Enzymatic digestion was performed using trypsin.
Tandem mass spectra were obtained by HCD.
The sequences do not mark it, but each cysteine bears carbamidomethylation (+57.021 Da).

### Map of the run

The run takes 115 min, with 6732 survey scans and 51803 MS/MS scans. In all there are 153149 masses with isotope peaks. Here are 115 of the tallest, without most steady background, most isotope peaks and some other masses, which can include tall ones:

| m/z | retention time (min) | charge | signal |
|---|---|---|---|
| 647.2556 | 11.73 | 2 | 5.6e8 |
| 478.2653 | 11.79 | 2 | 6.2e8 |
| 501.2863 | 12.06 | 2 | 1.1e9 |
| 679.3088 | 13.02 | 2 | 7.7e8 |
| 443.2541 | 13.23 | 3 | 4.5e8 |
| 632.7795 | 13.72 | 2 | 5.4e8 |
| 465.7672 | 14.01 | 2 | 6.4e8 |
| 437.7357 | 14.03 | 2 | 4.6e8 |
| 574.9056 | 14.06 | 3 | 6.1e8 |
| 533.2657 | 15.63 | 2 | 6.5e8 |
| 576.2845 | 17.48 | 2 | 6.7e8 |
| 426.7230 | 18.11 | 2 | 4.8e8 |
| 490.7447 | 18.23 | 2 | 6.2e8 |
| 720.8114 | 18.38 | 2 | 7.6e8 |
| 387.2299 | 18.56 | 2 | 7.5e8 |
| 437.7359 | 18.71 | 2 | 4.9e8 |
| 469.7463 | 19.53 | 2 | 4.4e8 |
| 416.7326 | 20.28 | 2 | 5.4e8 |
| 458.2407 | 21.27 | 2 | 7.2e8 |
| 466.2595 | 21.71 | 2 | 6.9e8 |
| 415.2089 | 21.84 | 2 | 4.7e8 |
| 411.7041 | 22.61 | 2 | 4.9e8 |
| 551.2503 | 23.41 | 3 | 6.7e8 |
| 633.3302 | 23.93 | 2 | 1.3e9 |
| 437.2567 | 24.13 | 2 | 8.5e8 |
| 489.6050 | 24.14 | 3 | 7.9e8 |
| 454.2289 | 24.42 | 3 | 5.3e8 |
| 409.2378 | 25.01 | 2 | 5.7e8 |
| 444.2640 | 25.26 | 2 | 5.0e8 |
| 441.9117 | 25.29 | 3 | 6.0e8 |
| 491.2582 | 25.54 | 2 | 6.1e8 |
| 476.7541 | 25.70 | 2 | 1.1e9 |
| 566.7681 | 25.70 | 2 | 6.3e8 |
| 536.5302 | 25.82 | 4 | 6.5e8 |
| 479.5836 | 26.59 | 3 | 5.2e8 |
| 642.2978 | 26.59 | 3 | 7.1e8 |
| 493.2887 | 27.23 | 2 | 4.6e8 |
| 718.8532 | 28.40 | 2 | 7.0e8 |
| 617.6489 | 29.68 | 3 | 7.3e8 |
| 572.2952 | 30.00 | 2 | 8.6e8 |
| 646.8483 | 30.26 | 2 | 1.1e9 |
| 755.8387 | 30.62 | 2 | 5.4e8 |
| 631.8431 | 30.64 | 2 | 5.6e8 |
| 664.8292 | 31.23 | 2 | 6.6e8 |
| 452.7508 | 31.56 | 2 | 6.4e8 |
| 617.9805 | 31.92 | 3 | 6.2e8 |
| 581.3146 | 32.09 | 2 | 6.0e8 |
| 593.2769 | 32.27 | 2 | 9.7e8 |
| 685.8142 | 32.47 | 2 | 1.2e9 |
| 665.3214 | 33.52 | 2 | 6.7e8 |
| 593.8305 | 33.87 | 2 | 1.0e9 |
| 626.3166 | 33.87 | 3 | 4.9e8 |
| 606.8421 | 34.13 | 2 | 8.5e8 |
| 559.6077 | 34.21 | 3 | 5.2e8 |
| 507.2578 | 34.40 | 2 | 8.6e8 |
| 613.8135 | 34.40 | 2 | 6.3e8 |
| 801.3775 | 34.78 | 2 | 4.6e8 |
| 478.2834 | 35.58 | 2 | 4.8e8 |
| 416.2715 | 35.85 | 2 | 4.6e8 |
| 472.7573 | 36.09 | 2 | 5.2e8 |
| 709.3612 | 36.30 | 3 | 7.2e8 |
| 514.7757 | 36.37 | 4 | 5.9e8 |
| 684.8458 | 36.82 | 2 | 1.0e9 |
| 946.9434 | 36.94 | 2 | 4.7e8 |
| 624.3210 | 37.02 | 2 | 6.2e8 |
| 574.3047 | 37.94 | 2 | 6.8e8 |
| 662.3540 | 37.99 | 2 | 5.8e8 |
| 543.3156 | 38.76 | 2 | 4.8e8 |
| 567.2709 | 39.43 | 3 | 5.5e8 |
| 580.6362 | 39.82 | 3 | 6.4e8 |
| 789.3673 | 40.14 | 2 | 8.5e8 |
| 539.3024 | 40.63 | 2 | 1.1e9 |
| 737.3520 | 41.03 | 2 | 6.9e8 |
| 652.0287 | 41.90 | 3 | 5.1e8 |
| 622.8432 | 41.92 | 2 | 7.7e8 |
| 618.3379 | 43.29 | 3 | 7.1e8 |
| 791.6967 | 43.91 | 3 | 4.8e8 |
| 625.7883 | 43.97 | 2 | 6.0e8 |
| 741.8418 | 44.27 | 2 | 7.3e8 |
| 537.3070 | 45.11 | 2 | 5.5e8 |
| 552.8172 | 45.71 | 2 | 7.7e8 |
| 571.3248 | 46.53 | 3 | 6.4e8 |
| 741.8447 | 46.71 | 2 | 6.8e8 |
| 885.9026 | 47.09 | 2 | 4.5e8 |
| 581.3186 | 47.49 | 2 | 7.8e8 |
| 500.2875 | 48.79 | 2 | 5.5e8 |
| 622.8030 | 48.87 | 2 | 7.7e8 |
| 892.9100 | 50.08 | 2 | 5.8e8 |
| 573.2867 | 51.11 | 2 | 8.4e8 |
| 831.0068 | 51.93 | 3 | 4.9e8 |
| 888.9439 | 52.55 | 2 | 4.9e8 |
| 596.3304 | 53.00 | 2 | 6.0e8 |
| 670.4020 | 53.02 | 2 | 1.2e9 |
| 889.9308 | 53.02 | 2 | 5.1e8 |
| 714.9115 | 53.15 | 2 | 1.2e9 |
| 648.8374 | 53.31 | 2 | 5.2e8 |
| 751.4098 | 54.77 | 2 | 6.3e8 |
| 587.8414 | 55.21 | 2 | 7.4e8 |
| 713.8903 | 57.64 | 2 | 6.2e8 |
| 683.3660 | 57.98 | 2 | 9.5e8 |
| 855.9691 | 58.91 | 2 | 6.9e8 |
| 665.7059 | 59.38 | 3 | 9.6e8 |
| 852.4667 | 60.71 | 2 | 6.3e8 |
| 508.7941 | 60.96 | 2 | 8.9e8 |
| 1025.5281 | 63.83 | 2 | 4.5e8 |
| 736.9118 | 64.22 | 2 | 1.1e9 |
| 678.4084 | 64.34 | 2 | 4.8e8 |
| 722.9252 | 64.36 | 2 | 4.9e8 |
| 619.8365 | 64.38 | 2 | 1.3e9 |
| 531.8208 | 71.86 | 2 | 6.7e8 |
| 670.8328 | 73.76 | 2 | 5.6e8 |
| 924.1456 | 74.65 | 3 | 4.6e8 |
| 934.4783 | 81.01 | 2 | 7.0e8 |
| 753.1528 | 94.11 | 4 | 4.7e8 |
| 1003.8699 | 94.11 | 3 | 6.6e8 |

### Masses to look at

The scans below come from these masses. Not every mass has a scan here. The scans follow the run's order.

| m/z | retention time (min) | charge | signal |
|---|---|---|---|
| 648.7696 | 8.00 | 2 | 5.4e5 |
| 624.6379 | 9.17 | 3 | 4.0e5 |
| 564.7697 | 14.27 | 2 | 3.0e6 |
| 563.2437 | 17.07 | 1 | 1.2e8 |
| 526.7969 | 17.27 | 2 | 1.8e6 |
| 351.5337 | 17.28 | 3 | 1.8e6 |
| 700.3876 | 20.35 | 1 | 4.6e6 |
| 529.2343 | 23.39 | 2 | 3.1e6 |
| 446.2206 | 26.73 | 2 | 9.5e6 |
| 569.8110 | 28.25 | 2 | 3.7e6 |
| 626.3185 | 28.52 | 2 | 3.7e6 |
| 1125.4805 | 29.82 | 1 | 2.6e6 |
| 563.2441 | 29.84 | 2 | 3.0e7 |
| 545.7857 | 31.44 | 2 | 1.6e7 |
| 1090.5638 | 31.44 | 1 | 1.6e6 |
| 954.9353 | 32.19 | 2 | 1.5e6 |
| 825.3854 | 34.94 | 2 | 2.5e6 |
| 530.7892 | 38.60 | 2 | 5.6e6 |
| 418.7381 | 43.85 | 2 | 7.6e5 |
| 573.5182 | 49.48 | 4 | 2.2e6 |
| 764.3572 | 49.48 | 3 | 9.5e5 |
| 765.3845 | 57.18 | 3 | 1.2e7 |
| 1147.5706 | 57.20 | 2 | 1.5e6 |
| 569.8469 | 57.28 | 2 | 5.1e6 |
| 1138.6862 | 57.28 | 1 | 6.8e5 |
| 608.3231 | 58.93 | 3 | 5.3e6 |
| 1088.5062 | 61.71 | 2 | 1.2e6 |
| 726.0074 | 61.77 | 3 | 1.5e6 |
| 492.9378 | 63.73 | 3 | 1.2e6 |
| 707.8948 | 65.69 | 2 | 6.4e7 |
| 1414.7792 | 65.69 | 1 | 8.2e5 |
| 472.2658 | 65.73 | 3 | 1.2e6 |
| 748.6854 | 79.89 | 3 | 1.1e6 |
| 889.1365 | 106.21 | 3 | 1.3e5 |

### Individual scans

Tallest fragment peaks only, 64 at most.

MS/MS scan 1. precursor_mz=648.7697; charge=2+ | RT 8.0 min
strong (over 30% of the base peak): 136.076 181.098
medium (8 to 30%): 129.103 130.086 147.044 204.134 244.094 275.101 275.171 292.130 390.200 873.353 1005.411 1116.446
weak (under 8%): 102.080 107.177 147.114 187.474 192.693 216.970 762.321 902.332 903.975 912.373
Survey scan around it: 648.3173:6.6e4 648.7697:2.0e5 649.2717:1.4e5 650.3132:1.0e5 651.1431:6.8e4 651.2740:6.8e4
Possible identities: {"YQDQNEEDAGK": "confident, 99%"}
Labelled peaks: {"147.11": "y1", "204.13": "y2", "275.17": "y3", "390.20": "y4", "762.32": "y7", "1005.41": "y9", "292.13": "b2", "129.10": "y1-H2O", "130.09": "y1-NH3", "873.35": "y8-NH3", "1116.45": "y10-NH3", "275.10": "b2-NH3", "244.09": "internal-QD", "136.08": "Y immonium"}

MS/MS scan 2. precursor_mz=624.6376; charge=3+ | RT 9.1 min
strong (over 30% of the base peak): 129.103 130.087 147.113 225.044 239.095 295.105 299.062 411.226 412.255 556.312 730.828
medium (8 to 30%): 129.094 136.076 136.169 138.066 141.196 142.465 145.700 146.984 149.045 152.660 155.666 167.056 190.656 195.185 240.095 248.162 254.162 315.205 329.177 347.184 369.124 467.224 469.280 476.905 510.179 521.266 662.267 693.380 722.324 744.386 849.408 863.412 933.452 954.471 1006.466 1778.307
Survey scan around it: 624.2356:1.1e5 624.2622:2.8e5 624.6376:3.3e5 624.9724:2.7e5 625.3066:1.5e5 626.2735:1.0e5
Possible identities: {"RPQFQSSSSSSHSGPPAK": "confident, 99%"}
Labelled peaks: {"147.11": "y1", "315.21": "y3", "412.26": "y4", "469.28": "y5", "556.31": "y6", "693.38": "y7", "347.18": "y7++", "954.47": "y10", "254.16": "b2", "329.18": "b5++", "744.39": "b6", "730.83": "b14++", "863.41": "b17++", "129.10": "y1-H2O", "130.09": "y1-NH3", "849.41": "y9-H2O", "722.32": "b14-NH3++"}

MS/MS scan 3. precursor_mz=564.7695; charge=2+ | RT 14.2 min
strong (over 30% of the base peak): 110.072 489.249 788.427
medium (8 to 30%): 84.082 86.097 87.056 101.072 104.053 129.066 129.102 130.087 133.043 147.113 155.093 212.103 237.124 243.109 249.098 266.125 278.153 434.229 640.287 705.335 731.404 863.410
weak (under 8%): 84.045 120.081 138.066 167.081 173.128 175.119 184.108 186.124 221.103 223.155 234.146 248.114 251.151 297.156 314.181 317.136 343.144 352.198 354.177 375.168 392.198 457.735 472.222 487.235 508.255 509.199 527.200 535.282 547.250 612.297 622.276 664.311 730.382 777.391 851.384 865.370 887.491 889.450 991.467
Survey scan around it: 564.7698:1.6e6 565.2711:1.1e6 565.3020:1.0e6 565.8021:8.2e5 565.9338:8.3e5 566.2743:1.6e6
Possible identities: {"HQCTLPNMK": "confident, 99%"}
Labelled peaks: {"147.11": "y1", "278.15": "y2", "392.20": "y3", "489.25": "y4", "352.20": "y6++", "863.41": "y7", "991.47": "y8", "266.13": "b2", "527.20": "b4", "640.29": "b5", "851.38": "b7", "129.10": "y1-H2O", "130.09": "y1-NH3", "375.17": "y3-NH3", "472.22": "y4-NH3", "487.24": "y8-H2O++", "248.11": "b2-H2O", "249.10": "b2-NH3", "622.28": "b5-H2O", "184.11": "internal-PN-CO", "212.10": "internal-PN", "343.14": "internal-PNM", "84.05": "Q-NH3 immonium", "84.08": "K-NH3 immonium", "86.10": "L/I immonium", "87.06": "N immonium", "101.07": "Q immonium", "104.05": "M immonium", "110.07": "H immonium", "133.04": "C(cam) immonium"}

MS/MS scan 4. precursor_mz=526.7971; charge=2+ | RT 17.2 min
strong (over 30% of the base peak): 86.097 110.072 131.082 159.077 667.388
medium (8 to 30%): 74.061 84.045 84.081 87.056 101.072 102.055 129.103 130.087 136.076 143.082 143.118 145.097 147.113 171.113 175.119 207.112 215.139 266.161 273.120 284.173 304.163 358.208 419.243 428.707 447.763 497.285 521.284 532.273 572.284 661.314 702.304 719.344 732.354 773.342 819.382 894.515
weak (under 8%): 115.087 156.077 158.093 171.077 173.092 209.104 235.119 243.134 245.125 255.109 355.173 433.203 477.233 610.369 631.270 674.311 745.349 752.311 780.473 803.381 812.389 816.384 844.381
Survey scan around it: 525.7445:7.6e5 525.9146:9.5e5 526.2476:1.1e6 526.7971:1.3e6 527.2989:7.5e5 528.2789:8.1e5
Possible identities: {"SAGGIGLNVHK": "confident, 99%"}
Labelled peaks: {"147.11": "y1", "284.17": "y2", "497.29": "y4", "610.37": "y5", "667.39": "y6", "780.47": "y7", "894.52": "y9", "447.76": "y9++", "159.08": "b2", "273.12": "b4", "129.10": "y1-H2O", "130.09": "y1-NH3", "266.16": "y2-H2O", "255.11": "b4-H2O", "131.08": "a2", "245.13": "a4", "143.12": "internal-GI-CO", "171.11": "internal-GI", "84.08": "K-NH3 immonium", "86.10": "L/I immonium", "87.06": "N immonium", "110.07": "H immonium"}

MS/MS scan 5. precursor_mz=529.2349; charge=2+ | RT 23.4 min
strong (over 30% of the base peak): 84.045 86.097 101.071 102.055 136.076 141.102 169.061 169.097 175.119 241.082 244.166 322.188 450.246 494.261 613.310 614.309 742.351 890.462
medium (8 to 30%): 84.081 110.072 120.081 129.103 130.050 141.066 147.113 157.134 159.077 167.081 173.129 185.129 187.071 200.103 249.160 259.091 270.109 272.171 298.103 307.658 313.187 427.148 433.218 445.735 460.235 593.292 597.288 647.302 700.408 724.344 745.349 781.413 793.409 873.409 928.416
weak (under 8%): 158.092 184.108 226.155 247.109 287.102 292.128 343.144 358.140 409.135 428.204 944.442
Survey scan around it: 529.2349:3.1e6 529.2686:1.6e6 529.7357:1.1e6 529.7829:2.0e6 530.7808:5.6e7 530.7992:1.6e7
Possible identities: {"EGEEYQFR": "confident, 99%"}
Labelled peaks: {"175.12": "y1", "322.19": "y2", "450.25": "y3", "613.31": "y4", "742.35": "y5", "928.42": "y7", "187.07": "b2", "158.09": "y1-NH3", "433.22": "y3-NH3", "724.34": "y5-H2O", "169.06": "b2-H2O", "298.10": "b3-H2O", "427.15": "b4-H2O", "102.06": "a1", "159.08": "a2", "84.05": "E-H2O immonium", "101.07": "Q immonium", "120.08": "F immonium", "136.08": "Y immonium"}
Apparently also in the isolation window: IAQMPMNPR [z=2] - b2 185.13, y2 272.17, b3 313.19, y5 614.31, y6 745.35, y7 873.41, y8 944.44

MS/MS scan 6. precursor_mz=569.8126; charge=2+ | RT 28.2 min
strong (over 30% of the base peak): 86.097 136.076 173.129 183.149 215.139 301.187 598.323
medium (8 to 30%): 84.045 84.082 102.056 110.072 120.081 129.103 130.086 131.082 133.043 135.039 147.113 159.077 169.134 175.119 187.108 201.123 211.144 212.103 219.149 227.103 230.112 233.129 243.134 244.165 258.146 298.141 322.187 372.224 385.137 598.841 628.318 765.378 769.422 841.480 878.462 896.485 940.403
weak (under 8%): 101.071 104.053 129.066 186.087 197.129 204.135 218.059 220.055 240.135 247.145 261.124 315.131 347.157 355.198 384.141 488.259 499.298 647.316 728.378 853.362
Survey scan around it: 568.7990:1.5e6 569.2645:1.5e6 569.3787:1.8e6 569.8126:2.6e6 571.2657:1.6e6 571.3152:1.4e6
Possible identities: {"LEANLPEAPGK": "confident, 99%"}
Labelled peaks: {"147.11": "y1", "204.14": "y2", "301.19": "y3", "372.22": "y4", "598.32": "y6", "896.49": "y9", "243.13": "b2", "129.10": "y1-H2O", "130.09": "y1-NH3", "187.11": "y2-NH3", "355.20": "y4-NH3", "215.14": "a2", "298.14": "internal-PEA", "315.13": "internal-EAN", "84.05": "E-H2O immonium", "84.08": "K-NH3 immonium", "86.10": "L/I immonium", "102.06": "E immonium"}

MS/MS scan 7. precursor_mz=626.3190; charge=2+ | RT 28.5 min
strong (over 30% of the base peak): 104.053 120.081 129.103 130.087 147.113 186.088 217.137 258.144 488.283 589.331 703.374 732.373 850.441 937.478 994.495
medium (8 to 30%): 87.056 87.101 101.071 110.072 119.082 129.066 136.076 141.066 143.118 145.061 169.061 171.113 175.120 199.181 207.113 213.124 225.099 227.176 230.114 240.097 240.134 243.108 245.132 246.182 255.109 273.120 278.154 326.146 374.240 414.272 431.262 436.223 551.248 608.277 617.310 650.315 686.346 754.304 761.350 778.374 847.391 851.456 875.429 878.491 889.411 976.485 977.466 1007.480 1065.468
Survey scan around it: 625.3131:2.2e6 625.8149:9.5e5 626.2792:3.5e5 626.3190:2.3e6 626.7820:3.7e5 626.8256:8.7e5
Possible identities: {"SGLGSFNTGGGAVK": "confident, 99%"}
Labelled peaks: {"147.11": "y1", "246.18": "y2", "374.24": "y4", "431.26": "y5", "488.28": "y6", "589.33": "y7", "703.37": "y8", "850.44": "y9", "937.48": "y10", "994.50": "y11", "145.06": "b2", "258.14": "b3", "129.10": "y1-H2O", "130.09": "y1-NH3", "686.35": "y8-NH3", "976.49": "y11-H2O", "977.47": "y11-NH3", "240.13": "b3-H2O", "617.31": "p-H2O++", "101.07": "internal-GA-CO", "129.07": "internal-GA", "143.12": "internal-GL-CO", "171.11": "internal-GL", "186.09": "internal-GGA", "243.11": "internal-GGGA", "255.11": "internal-NTG-H2O", "273.12": "internal-NTG", "87.06": "N immonium", "120.08": "F immonium"}

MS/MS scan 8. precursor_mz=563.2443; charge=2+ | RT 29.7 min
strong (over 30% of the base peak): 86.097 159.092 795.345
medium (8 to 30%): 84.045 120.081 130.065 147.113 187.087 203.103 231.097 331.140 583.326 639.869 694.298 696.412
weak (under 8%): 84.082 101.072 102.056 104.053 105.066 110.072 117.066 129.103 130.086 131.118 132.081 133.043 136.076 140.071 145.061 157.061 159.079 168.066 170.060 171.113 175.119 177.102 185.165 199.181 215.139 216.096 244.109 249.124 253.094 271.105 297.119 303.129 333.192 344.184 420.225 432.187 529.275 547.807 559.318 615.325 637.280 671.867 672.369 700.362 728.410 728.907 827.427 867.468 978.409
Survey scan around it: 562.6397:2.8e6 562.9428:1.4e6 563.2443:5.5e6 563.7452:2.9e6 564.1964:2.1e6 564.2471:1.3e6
Possible identities: {"SGWTGGCSWK": "confident, 99%"}
Labelled peaks: {"147.11": "y1", "333.19": "y2", "420.23": "y3", "637.28": "y5", "694.30": "y6", "795.35": "y7", "145.06": "b2", "331.14": "b3", "432.19": "b4", "129.10": "y1-H2O", "130.09": "y1-NH3", "117.07": "a2", "216.10": "internal-TGG", "84.08": "K-NH3 immonium", "133.04": "C(cam) immonium", "159.09": "W immonium"}

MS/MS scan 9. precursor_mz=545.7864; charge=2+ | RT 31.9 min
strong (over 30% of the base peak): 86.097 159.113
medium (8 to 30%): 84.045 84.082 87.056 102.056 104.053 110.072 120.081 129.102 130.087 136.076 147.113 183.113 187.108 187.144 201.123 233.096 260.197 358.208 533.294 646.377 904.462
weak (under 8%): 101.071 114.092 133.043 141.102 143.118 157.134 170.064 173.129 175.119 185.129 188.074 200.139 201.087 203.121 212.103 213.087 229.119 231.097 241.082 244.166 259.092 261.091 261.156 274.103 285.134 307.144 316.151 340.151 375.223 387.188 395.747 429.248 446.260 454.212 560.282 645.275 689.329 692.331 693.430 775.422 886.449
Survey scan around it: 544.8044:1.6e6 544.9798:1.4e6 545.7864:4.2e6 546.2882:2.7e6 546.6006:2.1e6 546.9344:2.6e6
Possible identities: {"SVEELSADIK": "confident, 99%"}
Labelled peaks: {"147.11": "y1", "260.20": "y2", "375.22": "y3", "446.26": "y4", "533.29": "y5", "646.38": "y6", "775.42": "y7", "904.46": "y8", "187.11": "b2", "316.15": "b3", "129.10": "y1-H2O", "130.09": "y1-NH3", "886.45": "y8-H2O", "159.11": "a2", "173.13": "internal-LS-CO", "183.11": "internal-LS-H2O", "201.12": "internal-LS", "229.12": "internal-VE", "231.10": "internal-EE-CO", "241.08": "internal-EE-H2O", "259.09": "internal-EE", "274.10": "internal-SAD", "387.19": "internal-LSAD", "84.05": "E-H2O immonium", "84.08": "K-NH3 immonium", "86.10": "L/I immonium", "102.06": "E immonium"}

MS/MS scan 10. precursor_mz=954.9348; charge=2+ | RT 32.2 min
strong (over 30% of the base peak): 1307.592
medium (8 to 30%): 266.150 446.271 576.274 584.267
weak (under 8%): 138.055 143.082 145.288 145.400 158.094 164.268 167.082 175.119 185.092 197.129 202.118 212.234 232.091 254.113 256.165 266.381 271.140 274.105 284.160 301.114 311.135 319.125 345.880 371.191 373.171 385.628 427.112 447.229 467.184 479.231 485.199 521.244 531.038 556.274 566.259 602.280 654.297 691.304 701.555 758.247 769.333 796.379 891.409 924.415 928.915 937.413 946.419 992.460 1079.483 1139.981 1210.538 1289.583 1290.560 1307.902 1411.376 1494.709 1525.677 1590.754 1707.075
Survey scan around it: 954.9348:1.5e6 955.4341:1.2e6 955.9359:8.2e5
Possible identities: {"SSGSPSVPMSTSIDEGGASR": "confident, 99%"}
Labelled peaks: {"175.12": "y1", "447.23": "y5", "576.27": "y6", "691.30": "y7", "891.41": "y9", "992.46": "y10", "1079.48": "y11", "1210.54": "y12", "1307.59": "y13", "654.30": "y13++", "1590.75": "y16", "232.09": "b3", "319.13": "b4", "602.28": "b7", "158.09": "y1-NH3", "1289.58": "y13-H2O", "1290.56": "y13-NH3", "301.11": "b4-H2O", "485.20": "b6-H2O", "584.27": "b7-H2O", "946.42": "p-NH3++", "167.08": "internal-SP-H2O", "185.09": "internal-SP", "197.13": "internal-VP", "266.15": "internal-PSV-H2O", "284.16": "internal-PSV", "371.19": "internal-SPSV"}

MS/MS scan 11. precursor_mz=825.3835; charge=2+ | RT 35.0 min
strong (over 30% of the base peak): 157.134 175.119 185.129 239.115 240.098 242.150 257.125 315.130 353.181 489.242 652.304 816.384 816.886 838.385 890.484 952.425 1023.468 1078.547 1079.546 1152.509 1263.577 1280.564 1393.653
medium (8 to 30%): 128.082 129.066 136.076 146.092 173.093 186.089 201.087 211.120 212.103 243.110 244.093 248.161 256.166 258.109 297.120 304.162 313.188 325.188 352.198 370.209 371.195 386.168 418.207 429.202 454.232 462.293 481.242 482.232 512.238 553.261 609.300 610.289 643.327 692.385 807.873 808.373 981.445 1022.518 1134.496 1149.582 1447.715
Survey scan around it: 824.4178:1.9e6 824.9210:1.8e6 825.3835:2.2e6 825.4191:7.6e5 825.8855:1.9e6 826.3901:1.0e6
Possible identities: {"QQLQEANWYANER": "fairly confident, 90%"}
Labelled peaks: {"175.12": "y1", "304.16": "y2", "418.21": "y3", "489.24": "y4", "652.30": "y5", "838.39": "y6", "952.43": "y7", "1023.47": "y8", "512.24": "y8++", "1152.51": "y9", "1280.56": "y10", "1393.65": "y11", "257.13": "b2", "370.21": "b3", "1134.50": "y9-H2O", "239.12": "b2-H2O", "240.10": "b2-NH3", "352.20": "b3-H2O", "353.18": "b3-NH3", "481.24": "b4-NH3", "609.30": "b5-H2O", "610.29": "b5-NH3", "981.45": "b8-NH3", "816.38": "p-H2O++", "173.09": "internal-EA-CO", "186.09": "internal-AN", "201.09": "internal-EA", "242.15": "internal-QL", "244.09": "internal-NE", "258.11": "internal-QE", "297.12": "internal-EAN-H2O", "315.13": "internal-EAN", "371.20": "internal-LQE", "136.08": "Y immonium", "816.89": "p-H2O++ 13C"}
Apparently also in the isolation window: AIAENAGMPTTETLTK [z=2] - b2 185.13, y2 248.16, b3 256.17, y4 462.29, y6 692.39, y8 890.48, y10 1078.55, y11 1149.58

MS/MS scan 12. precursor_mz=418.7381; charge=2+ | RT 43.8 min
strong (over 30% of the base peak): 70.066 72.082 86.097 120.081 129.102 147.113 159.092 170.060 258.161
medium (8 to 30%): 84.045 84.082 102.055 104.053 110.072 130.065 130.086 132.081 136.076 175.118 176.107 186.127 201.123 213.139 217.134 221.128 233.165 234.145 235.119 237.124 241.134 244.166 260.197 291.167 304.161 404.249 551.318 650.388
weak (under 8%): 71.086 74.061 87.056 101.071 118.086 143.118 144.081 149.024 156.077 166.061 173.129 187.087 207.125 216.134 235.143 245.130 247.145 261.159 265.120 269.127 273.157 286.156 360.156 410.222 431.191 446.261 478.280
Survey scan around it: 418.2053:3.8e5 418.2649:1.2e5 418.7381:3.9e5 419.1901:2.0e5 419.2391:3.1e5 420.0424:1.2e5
Possible identities: {"WVFIGSK": "confident, 99%"}
Labelled peaks: {"147.11": "y1", "234.15": "y2", "291.17": "y3", "404.25": "y4", "551.32": "y5", "650.39": "y6", "286.16": "b2", "129.10": "y1-H2O", "130.09": "y1-NH3", "216.13": "y2-H2O", "273.16": "y3-H2O", "258.16": "a2", "410.22": "p-NH3++", "233.17": "internal-FI-CO", "247.15": "internal-VF", "261.16": "internal-FI", "72.08": "V immonium", "84.08": "K-NH3 immonium", "86.10": "L/I immonium", "120.08": "F immonium", "159.09": "W immonium"}

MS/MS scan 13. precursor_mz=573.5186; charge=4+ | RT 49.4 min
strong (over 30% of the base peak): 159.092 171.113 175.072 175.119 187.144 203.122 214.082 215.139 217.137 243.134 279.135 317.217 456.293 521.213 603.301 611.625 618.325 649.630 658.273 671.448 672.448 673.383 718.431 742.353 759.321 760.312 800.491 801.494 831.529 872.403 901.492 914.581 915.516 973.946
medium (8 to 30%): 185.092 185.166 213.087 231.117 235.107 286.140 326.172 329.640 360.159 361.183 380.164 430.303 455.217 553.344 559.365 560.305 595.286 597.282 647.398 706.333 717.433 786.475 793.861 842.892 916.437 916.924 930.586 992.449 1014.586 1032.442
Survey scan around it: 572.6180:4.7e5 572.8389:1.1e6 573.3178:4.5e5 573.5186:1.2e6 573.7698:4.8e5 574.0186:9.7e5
Possible identities: {"SSGLDFVRPNWCITHCADR": "confident, 99%"}
Labelled peaks: {"175.12": "y1", "361.18": "y3", "521.21": "y4", "658.27": "y5", "329.64": "y5++", "759.32": "y6", "380.16": "y6++", "872.40": "y7", "1032.44": "y8", "842.89": "y13++", "916.44": "y14++", "973.95": "y15++", "649.63": "y15+++", "175.07": "b2", "214.08": "b3-H2O", "992.45": "b17-H2O++", "286.14": "internal-GLD", "159.09": "W immonium"}
Apparently also in the isolation window: ETIELQIGLK [z=2] - y3 317.22, y4 430.30, y6 671.45, y7 800.49

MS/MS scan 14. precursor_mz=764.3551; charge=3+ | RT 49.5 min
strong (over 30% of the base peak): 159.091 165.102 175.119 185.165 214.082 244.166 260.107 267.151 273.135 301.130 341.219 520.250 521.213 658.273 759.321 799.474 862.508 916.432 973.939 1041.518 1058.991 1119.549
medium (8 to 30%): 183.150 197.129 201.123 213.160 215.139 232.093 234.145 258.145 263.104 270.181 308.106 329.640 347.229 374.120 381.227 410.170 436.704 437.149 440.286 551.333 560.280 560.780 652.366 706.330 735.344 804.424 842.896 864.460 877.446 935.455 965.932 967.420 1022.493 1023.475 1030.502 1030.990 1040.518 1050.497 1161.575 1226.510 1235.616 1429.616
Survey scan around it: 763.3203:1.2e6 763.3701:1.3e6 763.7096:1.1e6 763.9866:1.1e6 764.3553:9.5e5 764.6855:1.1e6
Same neutral mass as scan 13, in a different charge state and at about the same time. Shared peaks include scan 13's y1, y4, y5, y5++, y6, y13++, y14++ and y15++.
Possible identities: {"SSGLDFVRPNWCITHCADR": "confident, 99%"}
Labelled peaks: {"175.12": "y1", "521.21": "y4", "658.27": "y5", "329.64": "y5++", "759.32": "y6", "436.70": "y7++", "1429.62": "y11", "842.90": "y13++", "916.43": "y14++", "973.94": "y15++", "1030.50": "y16++", "1058.99": "y17++", "735.34": "y18+++", "232.09": "b3", "706.33": "b7", "965.93": "b16++", "1050.50": "y17-NH3++", "214.08": "b3-H2O", "258.15": "internal-SGL", "159.09": "W immonium"}
Apparently also in the isolation window: VIGIQEYDCAVYNPDGIHPK [z=3] - b2 213.16, y2 244.17, b3 270.18, y3 381.23, y5 551.33, y9 1040.52

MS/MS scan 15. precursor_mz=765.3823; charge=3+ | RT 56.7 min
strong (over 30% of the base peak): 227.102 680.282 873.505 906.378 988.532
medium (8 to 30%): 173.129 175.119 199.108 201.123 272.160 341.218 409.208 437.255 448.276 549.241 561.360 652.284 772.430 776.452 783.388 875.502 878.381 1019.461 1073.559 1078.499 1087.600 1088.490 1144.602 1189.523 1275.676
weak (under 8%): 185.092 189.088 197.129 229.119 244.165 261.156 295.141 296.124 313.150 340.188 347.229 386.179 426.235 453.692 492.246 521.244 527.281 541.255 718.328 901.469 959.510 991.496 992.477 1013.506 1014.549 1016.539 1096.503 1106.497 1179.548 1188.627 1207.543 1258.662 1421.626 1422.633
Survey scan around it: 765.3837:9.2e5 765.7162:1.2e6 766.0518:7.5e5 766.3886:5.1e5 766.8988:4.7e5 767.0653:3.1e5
Possible identities: {"RDNYMPEISTVDPSQLTSIK": "confident, 99%"}
Labelled peaks: {"347.23": "y3", "448.28": "y4", "561.36": "y5", "776.45": "y7", "873.51": "y8", "437.26": "y8++", "988.53": "y9", "1087.60": "y10", "1275.68": "y12", "386.18": "b3", "549.24": "b4", "680.28": "b5", "906.38": "b7", "453.69": "b7++", "1019.46": "b8", "1106.50": "b9", "1207.54": "b10", "1421.63": "b12", "1258.66": "y12-NH3", "1088.49": "b9-H2O", "1189.52": "b10-H2O", "521.24": "a4", "652.28": "a5", "878.38": "a7", "1078.50": "a9", "1179.55": "a10", "173.13": "internal-IS-CO", "185.09": "internal-PS", "189.09": "internal-ST", "199.11": "internal-PE-CO", "201.12": "internal-IS", "227.10": "internal-PE", "295.14": "internal-PSQ-H2O", "313.15": "internal-PSQ", "340.19": "internal-PEI", "426.24": "internal-PSQL", "527.28": "internal-PSQLT", "1422.63": "b12 13C"}

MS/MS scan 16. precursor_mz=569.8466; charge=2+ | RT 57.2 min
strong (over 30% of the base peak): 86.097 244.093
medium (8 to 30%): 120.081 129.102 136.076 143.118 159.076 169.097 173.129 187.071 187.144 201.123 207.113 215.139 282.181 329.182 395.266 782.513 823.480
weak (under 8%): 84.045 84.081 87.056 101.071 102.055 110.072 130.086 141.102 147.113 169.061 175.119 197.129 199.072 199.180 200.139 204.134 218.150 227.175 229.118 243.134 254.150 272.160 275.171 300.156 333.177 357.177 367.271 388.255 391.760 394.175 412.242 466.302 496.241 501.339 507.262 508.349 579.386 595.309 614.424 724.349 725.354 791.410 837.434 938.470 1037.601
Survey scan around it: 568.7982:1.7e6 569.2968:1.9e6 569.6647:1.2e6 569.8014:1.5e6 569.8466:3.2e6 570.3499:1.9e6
Possible identities: {"DAGIPAIILAGK": "confident, 99%"}
Labelled peaks: {"147.11": "y1", "204.13": "y2", "275.17": "y3", "388.26": "y4", "501.34": "y5", "614.42": "y6", "782.51": "y8", "391.76": "y8++", "187.07": "b2", "244.09": "b3", "357.18": "b4", "129.10": "y1-H2O", "130.09": "y1-NH3", "169.06": "b2-H2O", "159.08": "a2", "329.18": "a4", "141.10": "internal-PA-CO", "169.10": "internal-PA", "199.18": "internal-II-CO", "227.18": "internal-II", "282.18": "internal-IPA", "395.27": "internal-IPAI", "508.35": "internal-PAIIL", "579.39": "internal-PAIILA", "84.08": "K-NH3 immonium", "86.10": "L/I immonium"}

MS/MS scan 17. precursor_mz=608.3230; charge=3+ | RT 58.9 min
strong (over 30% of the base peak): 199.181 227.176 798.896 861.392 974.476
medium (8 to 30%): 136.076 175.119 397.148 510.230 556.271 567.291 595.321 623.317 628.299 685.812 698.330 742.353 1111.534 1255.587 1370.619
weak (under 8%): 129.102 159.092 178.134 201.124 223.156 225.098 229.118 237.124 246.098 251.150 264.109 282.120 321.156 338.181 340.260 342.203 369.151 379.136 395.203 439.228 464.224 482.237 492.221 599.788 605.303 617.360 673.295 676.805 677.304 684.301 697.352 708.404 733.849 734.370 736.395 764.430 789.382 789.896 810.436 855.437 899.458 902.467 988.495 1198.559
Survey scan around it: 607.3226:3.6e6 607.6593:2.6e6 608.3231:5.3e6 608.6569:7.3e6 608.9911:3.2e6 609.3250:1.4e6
Possible identities: {"LILLDGSHLYMQTYR": "confident, 99%"}
Labelled peaks: {"175.12": "y1", "338.18": "y2", "439.23": "y3", "567.29": "y4", "698.33": "y5", "861.39": "y6", "974.48": "y7", "1111.53": "y8", "556.27": "y8++", "1198.56": "y9", "599.79": "y9++", "1255.59": "y10", "628.30": "y10++", "1370.62": "y11", "685.81": "y11++", "742.35": "y12++", "798.90": "y13++", "855.44": "y14++", "227.18": "b2", "340.26": "b3", "321.16": "y2-NH3", "676.81": "y11-H2O++", "677.30": "y11-NH3++", "789.90": "y13-H2O++", "199.18": "a2", "201.12": "internal-LD-CO", "223.16": "internal-HL-CO", "225.10": "internal-SH", "229.12": "internal-LD", "251.15": "internal-HL", "264.11": "internal-GSH-H2O", "282.12": "internal-GSH", "342.20": "internal-LLD", "395.20": "internal-GSHL", "397.15": "internal-DGSH", "136.08": "Y immonium"}

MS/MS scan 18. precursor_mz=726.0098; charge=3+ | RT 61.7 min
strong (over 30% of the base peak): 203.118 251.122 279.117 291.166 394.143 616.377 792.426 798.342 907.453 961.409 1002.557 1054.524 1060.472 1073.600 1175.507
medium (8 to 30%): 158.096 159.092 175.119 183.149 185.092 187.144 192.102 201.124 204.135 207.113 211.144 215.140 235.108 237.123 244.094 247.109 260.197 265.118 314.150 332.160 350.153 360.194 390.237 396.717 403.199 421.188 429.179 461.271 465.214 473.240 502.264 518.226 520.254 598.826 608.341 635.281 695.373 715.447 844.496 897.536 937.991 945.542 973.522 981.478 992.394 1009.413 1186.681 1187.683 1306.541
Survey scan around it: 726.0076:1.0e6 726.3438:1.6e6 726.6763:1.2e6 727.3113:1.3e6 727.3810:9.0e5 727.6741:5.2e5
Possible identities: {"FMAASSQDGNLFDPSFAVSGK": "confident, 99%"}
Labelled peaks: {"204.14": "y2", "291.17": "y3", "390.24": "y4", "461.27": "y5", "608.34": "y6", "695.37": "y7", "792.43": "y8", "396.72": "y8++", "907.45": "y9", "1054.52": "y10", "279.12": "b2", "350.15": "b3", "421.19": "b4", "1009.41": "b10", "251.12": "a2", "314.15": "internal-PSF-H2O", "332.16": "internal-PSF", "403.20": "internal-PSFA", "473.24": "internal-LFDP", "502.26": "internal-PSFAV"}

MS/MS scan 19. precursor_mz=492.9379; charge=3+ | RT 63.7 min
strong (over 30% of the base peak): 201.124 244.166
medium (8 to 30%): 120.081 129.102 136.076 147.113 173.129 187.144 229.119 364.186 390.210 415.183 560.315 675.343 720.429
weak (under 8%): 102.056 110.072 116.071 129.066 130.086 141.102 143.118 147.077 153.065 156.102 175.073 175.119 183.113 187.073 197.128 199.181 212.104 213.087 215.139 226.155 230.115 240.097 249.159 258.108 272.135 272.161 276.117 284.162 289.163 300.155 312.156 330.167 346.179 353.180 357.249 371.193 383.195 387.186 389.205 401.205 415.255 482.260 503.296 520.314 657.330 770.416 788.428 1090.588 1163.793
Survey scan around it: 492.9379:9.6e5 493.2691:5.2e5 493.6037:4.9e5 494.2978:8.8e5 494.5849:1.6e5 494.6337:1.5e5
Possible identities: {"DIADITQSIYIPK": "confident, 99%"}
Labelled peaks: {"147.11": "y1", "244.17": "y2", "357.25": "y3", "520.31": "y4", "720.43": "y6", "229.12": "b2", "300.16": "b3", "415.18": "b4", "129.10": "y1-H2O", "130.09": "y1-NH3", "226.16": "y2-H2O", "201.12": "a2", "272.16": "a3", "387.19": "a4", "187.07": "internal-AD", "187.14": "internal-IT-CO", "197.13": "internal-IT-H2O", "212.10": "internal-TQ-H2O", "215.14": "internal-IT", "230.12": "internal-TQ", "312.16": "internal-DIT-H2O", "330.17": "internal-DIT", "346.18": "internal-SIY-H2O", "364.19": "internal-SIY", "401.21": "internal-ADIT", "136.08": "Y immonium"}

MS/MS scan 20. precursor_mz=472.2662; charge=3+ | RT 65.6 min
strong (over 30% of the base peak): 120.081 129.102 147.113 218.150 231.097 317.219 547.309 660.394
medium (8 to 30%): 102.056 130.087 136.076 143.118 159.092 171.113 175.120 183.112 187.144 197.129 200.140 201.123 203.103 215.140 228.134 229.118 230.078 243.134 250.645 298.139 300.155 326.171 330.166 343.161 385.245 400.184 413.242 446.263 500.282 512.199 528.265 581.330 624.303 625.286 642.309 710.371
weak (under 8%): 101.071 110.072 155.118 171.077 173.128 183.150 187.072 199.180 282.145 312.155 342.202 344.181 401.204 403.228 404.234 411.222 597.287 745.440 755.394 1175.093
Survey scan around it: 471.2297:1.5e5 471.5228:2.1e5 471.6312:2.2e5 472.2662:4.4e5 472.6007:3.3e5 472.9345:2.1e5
Possible identities: {"IEGLDNLITEVAK": "confident, 99%"}
Labelled peaks: {"147.11": "y1", "218.15": "y2", "317.22": "y3", "446.26": "y4", "547.31": "y5", "660.39": "y6", "243.13": "b2", "300.16": "b3", "413.24": "b4", "528.27": "b5", "642.31": "b6", "755.39": "b7", "129.10": "y1-H2O", "130.09": "y1-NH3", "200.14": "y2-H2O", "201.12": "y2-NH3", "282.15": "b3-H2O", "624.30": "b6-H2O", "625.29": "b6-NH3", "215.14": "a2", "385.25": "a4", "143.12": "internal-GL-CO", "171.11": "internal-GL", "187.07": "internal-EG", "203.10": "internal-TE-CO", "228.13": "internal-NL", "229.12": "internal-LD", "230.08": "internal-DN", "231.10": "internal-TE", "312.16": "internal-TEV-H2O", "326.17": "internal-ITE-H2O", "330.17": "internal-TEV", "343.16": "internal-LDN", "344.18": "internal-ITE", "400.18": "internal-GLDN", "401.20": "internal-TEVA", "102.06": "E immonium"}

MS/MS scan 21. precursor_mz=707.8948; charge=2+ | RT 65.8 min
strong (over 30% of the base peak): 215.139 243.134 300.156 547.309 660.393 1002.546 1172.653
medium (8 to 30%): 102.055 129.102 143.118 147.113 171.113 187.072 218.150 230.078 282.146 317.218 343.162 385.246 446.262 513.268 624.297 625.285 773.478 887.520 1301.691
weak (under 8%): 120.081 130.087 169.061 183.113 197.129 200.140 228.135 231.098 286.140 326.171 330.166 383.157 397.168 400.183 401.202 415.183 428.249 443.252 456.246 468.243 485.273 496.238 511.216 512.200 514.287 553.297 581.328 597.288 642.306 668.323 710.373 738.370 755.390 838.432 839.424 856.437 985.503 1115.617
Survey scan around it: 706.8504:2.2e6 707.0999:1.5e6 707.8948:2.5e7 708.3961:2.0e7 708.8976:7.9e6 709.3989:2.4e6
The same neutral mass as scan 20, in a different charge state and at about the same time. Shared peaks include scan 20's b6, b7, y1, y2, y3, y4, y5 and y6.
Possible identities: {"IEGLDNLITEVAK": "confident, 99%"}
Labelled peaks: {"147.11": "y1", "218.15": "y2", "317.22": "y3", "446.26": "y4", "547.31": "y5", "660.39": "y6", "773.48": "y7", "887.52": "y8", "1002.55": "y9", "1172.65": "y11", "1301.69": "y12", "243.13": "b2", "300.16": "b3", "642.31": "b6", "755.39": "b7", "129.10": "y1-H2O", "130.09": "y1-NH3", "200.14": "y2-H2O", "428.25": "y4-H2O", "282.15": "b3-H2O", "624.30": "b6-H2O", "625.29": "b6-NH3", "738.37": "b7-NH3", "215.14": "a2", "143.12": "internal-GL-CO", "169.06": "internal-EG-H2O", "171.11": "internal-GL", "187.07": "internal-EG", "228.14": "internal-NL", "230.08": "internal-DN", "231.10": "internal-TE", "286.14": "internal-GLD", "330.17": "internal-TEV", "343.16": "internal-LDN", "400.18": "internal-GLDN", "401.20": "internal-TEVA", "415.18": "internal-EGLD", "443.25": "internal-ITEV", "456.25": "internal-LDNL", "102.06": "E immonium"}

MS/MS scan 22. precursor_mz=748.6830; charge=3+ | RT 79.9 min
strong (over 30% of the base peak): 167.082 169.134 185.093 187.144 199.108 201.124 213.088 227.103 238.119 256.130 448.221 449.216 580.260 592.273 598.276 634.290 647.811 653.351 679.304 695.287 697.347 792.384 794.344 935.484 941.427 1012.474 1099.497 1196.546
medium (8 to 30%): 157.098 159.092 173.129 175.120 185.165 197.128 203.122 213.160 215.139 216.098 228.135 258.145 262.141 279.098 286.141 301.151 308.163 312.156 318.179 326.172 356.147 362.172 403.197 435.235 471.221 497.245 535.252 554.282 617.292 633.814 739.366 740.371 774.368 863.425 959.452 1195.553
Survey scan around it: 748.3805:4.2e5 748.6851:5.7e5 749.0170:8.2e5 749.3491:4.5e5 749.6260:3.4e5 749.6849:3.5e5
Possible identities: {"ETIYDGLNAAPSAFVDMMNGK": "confident, 99%"}
Labelled peaks: {"318.18": "y3", "449.22": "y4", "580.26": "y5", "695.29": "y6", "794.34": "y7", "941.43": "y8", "471.22": "y8++", "1012.47": "y9", "1099.50": "y10", "1196.55": "y11", "634.29": "y12++", "679.30": "b6", "792.38": "b7", "301.15": "y3-NH3", "213.09": "b2-H2O", "326.17": "b3-H2O", "774.37": "b7-H2O", "959.45": "b9-H2O", "238.12": "internal-APS-H2O", "256.13": "internal-APS", "286.14": "internal-DGL", "362.17": "internal-FVD", "403.20": "internal-PSAF", "617.29": "internal-PSAFVD"}

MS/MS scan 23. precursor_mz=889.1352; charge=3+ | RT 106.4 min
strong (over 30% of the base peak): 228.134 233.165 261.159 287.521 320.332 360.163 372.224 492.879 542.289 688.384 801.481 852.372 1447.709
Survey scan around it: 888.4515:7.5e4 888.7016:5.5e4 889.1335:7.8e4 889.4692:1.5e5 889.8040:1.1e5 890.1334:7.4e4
Possible identities: {"LFVSSGTLSVNIDGSCQVLAEEVLK": "tentative, 60%"}
Labelled peaks: {"688.38": "y6", "801.48": "y7", "1447.71": "y13", "261.16": "b2", "233.17": "a2", "228.13": "internal-NI"}

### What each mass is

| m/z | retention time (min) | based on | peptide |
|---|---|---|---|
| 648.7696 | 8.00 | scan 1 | YQDQNEEDAGK |
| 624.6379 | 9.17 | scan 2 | RPQFQSSSSSSHSGPPAK |
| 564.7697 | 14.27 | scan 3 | HQCTLPNMK |
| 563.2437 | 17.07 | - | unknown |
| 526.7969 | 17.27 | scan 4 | SAGGIGLNVHK |
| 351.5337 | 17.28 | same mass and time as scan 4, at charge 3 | SAGGIGLNVHK |
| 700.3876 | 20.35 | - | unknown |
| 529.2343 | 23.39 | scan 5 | EGEEYQFR |
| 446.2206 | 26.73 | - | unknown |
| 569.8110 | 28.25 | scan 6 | LEANLPEAPGK |
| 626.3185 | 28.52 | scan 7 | SGLGSFNTGGGAVK |
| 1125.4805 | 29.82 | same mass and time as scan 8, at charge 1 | SGWTGGCSWK |
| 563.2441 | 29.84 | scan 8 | SGWTGGCSWK |
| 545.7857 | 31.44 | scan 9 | SVEELSADIK |
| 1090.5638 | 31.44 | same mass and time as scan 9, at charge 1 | SVEELSADIK |
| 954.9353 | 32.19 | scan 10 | SSGSPSVPMSTSIDEGGASR |
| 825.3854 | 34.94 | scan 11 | QQLQEANWYANER |
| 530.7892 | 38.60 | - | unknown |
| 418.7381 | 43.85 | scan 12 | WVFIGSK |
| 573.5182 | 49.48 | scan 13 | SSGLDFVRPNWCITHCADR |
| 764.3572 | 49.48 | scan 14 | SSGLDFVRPNWCITHCADR |
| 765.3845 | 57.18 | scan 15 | RDNYMPEISTVDPSQLTSIK |
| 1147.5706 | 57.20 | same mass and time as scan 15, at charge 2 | RDNYMPEISTVDPSQLTSIK |
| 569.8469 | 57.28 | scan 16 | DAGIPAIILAGK |
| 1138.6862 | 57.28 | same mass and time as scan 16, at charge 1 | DAGIPAIILAGK |
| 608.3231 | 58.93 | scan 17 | LILLDGSHLYMQTYR |
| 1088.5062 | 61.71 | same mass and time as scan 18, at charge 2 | FMAASSQDGNLFDPSFAVSGK |
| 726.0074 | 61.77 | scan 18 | FMAASSQDGNLFDPSFAVSGK |
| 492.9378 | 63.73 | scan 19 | DIADITQSIYIPK |
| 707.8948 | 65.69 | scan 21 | IEGLDNLITEVAK |
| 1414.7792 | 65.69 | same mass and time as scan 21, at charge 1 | IEGLDNLITEVAK |
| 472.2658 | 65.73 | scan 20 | IEGLDNLITEVAK |
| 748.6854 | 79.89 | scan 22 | ETIYDGLNAAPSAFVDMMNGK |
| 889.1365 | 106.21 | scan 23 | LFVSSGTLSVNIDGSCQVLAEEVLK (uncertain) |